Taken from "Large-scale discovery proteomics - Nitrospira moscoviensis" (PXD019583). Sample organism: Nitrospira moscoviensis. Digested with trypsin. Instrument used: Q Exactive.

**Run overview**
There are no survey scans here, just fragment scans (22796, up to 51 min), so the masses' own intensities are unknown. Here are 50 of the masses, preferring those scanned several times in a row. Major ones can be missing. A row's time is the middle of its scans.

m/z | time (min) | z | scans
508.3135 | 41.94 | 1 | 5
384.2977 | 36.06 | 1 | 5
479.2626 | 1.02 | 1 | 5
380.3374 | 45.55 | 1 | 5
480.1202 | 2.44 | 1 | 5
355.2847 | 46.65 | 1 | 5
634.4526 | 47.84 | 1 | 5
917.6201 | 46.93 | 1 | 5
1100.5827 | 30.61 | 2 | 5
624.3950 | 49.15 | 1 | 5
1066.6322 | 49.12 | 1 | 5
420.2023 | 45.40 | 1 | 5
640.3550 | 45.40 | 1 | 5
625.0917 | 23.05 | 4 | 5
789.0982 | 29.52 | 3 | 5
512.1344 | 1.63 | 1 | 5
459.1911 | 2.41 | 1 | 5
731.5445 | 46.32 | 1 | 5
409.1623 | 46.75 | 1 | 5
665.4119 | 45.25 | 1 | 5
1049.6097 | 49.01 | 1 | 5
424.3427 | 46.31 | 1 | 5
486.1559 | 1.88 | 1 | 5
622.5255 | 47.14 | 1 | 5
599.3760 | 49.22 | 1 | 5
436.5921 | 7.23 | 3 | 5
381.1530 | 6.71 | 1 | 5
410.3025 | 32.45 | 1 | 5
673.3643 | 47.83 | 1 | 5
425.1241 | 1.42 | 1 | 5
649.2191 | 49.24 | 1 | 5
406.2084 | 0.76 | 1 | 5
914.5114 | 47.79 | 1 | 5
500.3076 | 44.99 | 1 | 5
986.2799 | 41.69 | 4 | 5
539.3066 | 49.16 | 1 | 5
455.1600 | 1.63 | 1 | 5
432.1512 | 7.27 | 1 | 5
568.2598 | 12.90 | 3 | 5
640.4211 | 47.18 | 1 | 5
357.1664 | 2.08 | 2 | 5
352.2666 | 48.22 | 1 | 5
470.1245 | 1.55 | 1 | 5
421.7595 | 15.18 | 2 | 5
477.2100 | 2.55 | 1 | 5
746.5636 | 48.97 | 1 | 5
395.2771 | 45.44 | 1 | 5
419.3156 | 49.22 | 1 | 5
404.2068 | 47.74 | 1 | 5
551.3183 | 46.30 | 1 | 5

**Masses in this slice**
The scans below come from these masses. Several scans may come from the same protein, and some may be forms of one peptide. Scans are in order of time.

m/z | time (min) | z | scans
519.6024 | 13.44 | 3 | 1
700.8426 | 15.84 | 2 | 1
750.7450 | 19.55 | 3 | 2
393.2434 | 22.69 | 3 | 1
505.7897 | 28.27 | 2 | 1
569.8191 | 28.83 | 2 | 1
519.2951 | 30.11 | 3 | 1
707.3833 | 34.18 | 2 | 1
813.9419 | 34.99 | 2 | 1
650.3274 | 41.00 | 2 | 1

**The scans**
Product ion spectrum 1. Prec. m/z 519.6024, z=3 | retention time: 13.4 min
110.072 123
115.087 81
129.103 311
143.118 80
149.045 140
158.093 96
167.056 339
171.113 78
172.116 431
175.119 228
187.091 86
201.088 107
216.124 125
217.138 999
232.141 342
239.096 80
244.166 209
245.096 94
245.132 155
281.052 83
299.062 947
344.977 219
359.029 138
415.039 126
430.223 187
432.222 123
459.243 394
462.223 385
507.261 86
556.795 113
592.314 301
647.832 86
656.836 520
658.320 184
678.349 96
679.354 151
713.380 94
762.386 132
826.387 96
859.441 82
Rank 1: MIEAVARQPEAEGR
Confidence: almost certain, 99%
Source protein: ATP synthase subunit c (atpE, A0A0K2GHY7)
Peak identities: y1-NH3 = 158.093, y1 = 175.119, a2 = 217.138, y2 = 232.141, b2 = 245.132, y4 = 432.222, y9 2+ = 507.261, y10 2+ = 556.795, y11 2+ = 592.314, y12-H2O 2+ = 647.832, y12 2+ = 656.836, y6 = 658.320, y13 2+ = 713.380

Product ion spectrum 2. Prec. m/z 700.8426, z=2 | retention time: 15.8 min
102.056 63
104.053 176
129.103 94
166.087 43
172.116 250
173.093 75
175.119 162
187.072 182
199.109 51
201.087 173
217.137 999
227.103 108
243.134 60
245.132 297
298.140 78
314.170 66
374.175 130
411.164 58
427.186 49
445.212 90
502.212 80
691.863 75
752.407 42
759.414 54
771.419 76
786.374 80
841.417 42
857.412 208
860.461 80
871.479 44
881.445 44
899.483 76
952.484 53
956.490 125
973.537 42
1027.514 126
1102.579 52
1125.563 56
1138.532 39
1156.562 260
Rank 1: MIEAVARQPEAEG
Confidence: highly likely, 90%
Source protein: ATP synthase subunit c (atpE, A0A0K2GHY7)
Peak identities: Imm-E = 102.056, Imm-M = 104.053, EA-CO internal = 173.093, y2-H2O = 187.072, PE-CO internal = 199.109, EA internal = 201.087, a2 = 217.137, PE internal = 227.103, IE internal = 243.134, b2 = 245.132, PEA internal = 298.140, IEA internal = 314.170, b3 = 374.175, PEAE internal = 427.186, b4 = 445.212, y5 = 502.212, b7 = 771.419, y7 = 786.374, y8 = 857.412, a8 = 871.479, b8 = 899.483, y9 = 956.490, y10 = 1027.514, b10 = 1125.563, y11 = 1156.562

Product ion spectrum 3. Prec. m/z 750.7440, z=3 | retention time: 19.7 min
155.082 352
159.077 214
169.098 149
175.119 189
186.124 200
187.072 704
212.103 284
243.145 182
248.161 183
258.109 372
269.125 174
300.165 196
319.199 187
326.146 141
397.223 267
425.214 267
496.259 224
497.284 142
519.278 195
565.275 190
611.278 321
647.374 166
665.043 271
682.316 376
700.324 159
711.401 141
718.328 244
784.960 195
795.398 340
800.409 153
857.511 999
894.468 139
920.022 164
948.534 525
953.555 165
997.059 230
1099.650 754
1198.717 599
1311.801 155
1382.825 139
Rank 1: unidentified

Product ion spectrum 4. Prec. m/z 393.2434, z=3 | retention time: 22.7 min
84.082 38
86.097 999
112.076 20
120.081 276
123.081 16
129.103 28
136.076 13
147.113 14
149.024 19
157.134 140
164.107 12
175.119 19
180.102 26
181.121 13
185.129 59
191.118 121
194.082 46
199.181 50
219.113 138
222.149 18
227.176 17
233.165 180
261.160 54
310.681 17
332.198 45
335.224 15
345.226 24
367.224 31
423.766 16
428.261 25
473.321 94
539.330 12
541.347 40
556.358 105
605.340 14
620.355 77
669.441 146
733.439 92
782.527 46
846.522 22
Rank 1: IAFIIM(+15.99)GLRK
Confidence: almost certain, 99%
Source protein: ATP synthase subunit c (atpE, A0A0K2GHY7)
Peak identities: Imm-K-NH3 = 84.082, Imm-L/I = 86.097, Imm-F = 120.081, y1-H2O = 129.103, y1 = 147.113, a2 = 157.134, b2 = 185.129, AF-CO internal = 191.118, II-CO internal = 199.181, AF internal = 219.113, II internal = 227.176, FI-CO internal = 233.165, FI internal = 261.160, y5 2+ = 310.681, b3 = 332.198, y6-CH4SO 2+ = 335.224, y6 2+ = 367.224, y7 2+ = 423.766, y4 = 473.321, y5-CH4SO = 556.358, y5 = 620.355, y6-CH4SO = 669.441, y6 = 733.439, y7-CH4SO = 782.527, y7 = 846.522

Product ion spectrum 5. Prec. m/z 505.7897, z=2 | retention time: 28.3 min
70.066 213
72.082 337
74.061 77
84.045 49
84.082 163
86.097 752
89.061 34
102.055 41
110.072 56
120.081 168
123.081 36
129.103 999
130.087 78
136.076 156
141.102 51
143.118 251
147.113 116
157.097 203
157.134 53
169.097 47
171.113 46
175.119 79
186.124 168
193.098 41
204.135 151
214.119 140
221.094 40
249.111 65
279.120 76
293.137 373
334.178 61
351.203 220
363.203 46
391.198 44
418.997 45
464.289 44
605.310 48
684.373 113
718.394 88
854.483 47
Rank 1: GVGIGYIFGK
Confidence: almost certain, 99%
Source protein: ATP synthase subunit c (atpE, A0A0K2GHY7)
Peak identities: Imm-V = 72.082, Imm-K-NH3 = 84.082, Imm-L/I = 86.097, Imm-F = 120.081, a2 = 129.103, y1-NH3 = 130.087, Imm-Y = 136.076, GI-CO internal = 143.118, y1 = 147.113, b2 = 157.097, GI internal = 171.113, a3 = 186.124, GY-CO internal = 193.098, y2 = 204.135, b3 = 214.119, GY internal = 221.094, y3-NH3 = 334.178, y3 = 351.203, GIGY internal = 391.198, y4 = 464.289, y6 = 684.373, y8 = 854.483

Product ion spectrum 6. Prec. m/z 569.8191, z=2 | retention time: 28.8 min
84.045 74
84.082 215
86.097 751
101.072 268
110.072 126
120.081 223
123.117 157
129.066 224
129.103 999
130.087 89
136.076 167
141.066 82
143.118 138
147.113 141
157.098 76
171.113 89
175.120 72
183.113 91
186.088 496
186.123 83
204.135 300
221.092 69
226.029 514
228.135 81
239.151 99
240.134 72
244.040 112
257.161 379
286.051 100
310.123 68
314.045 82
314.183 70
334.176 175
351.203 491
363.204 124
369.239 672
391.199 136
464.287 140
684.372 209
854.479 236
Against scan 5, the neutral mass is about 128.06 Da heavier. Recurring here: that scan's y1, y2, y3, y4, y6 and y8.
Rank 1: GAGVGIGYIFGK
Confidence: almost certain, 99%
Source protein: ATP synthase subunit c (atpE, A0A0K2GHY7)
Peak identities: Imm-K-NH3 = 84.082, Imm-L/I = 86.097, a2 = 101.072, Imm-F = 120.081, b2 = 129.066, y1-H2O = 129.103, y1-NH3 = 130.087, Imm-Y = 136.076, GI-CO internal = 143.118, y1 = 147.113, GV internal = 157.098, GI internal = 171.113, b3 = 186.088, y2-H2O = 186.123, y2 = 204.135, GY internal = 221.092, AGV internal = 228.135, y3-NH3 = 334.176, y3 = 351.203, GIGY internal = 391.199, y4 = 464.287, y6 = 684.372, y8 = 854.479

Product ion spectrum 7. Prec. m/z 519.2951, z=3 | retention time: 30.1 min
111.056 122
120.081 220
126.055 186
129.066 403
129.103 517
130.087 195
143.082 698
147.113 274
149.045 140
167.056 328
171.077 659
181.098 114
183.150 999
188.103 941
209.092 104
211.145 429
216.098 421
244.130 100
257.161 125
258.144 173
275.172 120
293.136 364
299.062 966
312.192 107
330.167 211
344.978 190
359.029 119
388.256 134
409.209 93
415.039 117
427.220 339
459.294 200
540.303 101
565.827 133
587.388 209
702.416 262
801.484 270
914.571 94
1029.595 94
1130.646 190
Rank 1: NTPLTDIVDKALQK
Confidence: almost certain, 99%
Source protein: ATP-citrate lyase, beta subunit (aclB, A0A0K2G827)
Peak identities: y1-H2O = 129.103, y1-NH3 = 130.087, y1 = 147.113, a2 = 188.103, b2 = 216.098, y2-H2O = 257.161, y2-NH3 = 258.144, y2 = 275.172, TPL internal = 312.192, LTD internal = 330.167, y3 = 388.256, b4-NH3 = 409.209, PLTD internal = 427.220, y4 = 459.294, PLTDI internal = 540.303, y10 2+ = 565.827, y5 = 587.388, y6 = 702.416, y7 = 801.484, y8 = 914.571, y9 = 1029.595, y10 = 1130.646

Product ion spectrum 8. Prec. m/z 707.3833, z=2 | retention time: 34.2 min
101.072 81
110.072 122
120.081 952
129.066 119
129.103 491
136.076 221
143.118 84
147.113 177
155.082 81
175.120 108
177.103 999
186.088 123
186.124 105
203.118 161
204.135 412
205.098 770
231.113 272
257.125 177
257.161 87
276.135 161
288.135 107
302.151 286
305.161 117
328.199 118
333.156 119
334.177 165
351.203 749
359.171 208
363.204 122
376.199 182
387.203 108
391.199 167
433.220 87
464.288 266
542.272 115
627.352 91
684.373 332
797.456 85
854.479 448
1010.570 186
Relative to scan 6, the neutral mass is about 275.13 Da heavier. Recurring here: that scan's y1, y2, y3, y4, y6 and y8.
Rank 1: GFAGAGVGIGYIFGK
Confidence: almost certain, 99%
Source protein: ATP synthase subunit c (atpE, A0A0K2GHY7)
Peak identities: AG-CO internal = 101.072, Imm-F = 120.081, AG internal = 129.066, y1-H2O = 129.103, Imm-Y = 136.076, y1 = 147.113, a2 = 177.103, GAG internal = 186.088, y2-H2O = 186.124, y2 = 204.135, b2 = 205.098, AGAG internal = 257.125, b3 = 276.135, a4 = 305.161, b4 = 333.156, y3-NH3 = 334.177, y3 = 351.203, GIGY internal = 391.199, y4 = 464.288, b7-H2O = 542.272, y5 = 627.352, y6 = 684.373, y7 = 797.456, y8 = 854.479, y10 = 1010.570

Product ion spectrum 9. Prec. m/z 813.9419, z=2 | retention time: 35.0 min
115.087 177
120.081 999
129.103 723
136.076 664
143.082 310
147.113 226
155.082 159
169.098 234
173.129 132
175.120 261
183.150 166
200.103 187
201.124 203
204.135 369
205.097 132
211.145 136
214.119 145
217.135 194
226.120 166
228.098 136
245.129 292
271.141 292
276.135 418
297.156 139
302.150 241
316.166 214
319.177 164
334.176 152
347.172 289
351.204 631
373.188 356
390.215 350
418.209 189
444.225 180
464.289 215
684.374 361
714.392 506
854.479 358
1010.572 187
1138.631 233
Relative to scan 8, the neutral mass is about 213.12 Da heavier. Shared peaks include scan 8's y1, y2, y3, y4, y6, y8 and y10. Moved by the same mass: scan 8's b2 to 418.209 (b5 here).
Rank 1: AAAGFAGAGVGIGYIFGK
Confidence: almost certain, 99%
Source protein: ATP synthase subunit c (atpE, A0A0K2GHY7)
Peak identities: a2 = 115.087, Imm-F = 120.081, y1-H2O = 129.103, Imm-Y = 136.076, b2 = 143.082, y1 = 147.113, AAG internal = 200.103, y2 = 204.135, GF internal = 205.097, b3 = 214.119, b4 = 271.141, AGF internal = 276.135, y3-NH3 = 334.176, AAGF internal = 347.172, y3 = 351.204, a5 = 390.215, b5 = 418.209, y4 = 464.289, y6 = 684.374, y8 = 854.479, y10 = 1010.572, y12 = 1138.631

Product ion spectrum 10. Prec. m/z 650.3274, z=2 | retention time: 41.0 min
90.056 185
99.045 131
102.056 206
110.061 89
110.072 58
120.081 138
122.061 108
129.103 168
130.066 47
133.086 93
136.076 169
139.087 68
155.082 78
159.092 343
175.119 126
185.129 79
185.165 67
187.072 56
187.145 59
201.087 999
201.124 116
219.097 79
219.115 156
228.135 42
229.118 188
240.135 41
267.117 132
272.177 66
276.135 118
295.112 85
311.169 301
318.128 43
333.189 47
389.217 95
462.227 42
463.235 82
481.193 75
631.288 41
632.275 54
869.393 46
Rank 1: YMWIGFALVEA
Confidence: almost certain, 99%
Source protein: ATP synthase subunit c (atpE, A0A0K2GHY7)
Peak identities: y1 = 90.056, Imm-E = 102.056, Imm-F = 120.081, Imm-Y = 136.076, Imm-W = 159.092, AL internal = 185.129, y2-H2O = 201.087, VE-CO internal = 201.124, y2 = 219.097, FA internal = 219.115, VE internal = 229.118, a2 = 267.117, GFA internal = 276.135, b2 = 295.112, MW internal = 318.128, IGFA internal = 389.217, b3 = 481.193, b7 = 869.393

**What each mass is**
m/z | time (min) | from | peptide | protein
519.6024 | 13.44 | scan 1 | MIEAVARQPEAEGR | atpE
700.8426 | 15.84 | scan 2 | MIEAVARQPEAEG | atpE
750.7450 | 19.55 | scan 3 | no label | -
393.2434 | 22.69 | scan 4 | IAFIIM(+15.99)GLRK | atpE
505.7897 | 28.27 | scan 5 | GVGIGYIFGK | atpE
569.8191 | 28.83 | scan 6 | GAGVGIGYIFGK | atpE
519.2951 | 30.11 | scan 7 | NTPLTDIVDKALQK | aclB
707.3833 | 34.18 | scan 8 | GFAGAGVGIGYIFGK | atpE
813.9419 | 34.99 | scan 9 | AAAGFAGAGVGIGYIFGK | atpE
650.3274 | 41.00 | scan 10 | YMWIGFALVEA | atpE

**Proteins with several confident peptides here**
- Scans 1, 2, 4, 5, 6, 8, 9 and 10: 8 peptides of ATP synthase subunit c (atpE, A0A0K2GHY7). These scans cover residues 4-35, 39-49 and 57-66 of its 66 residues.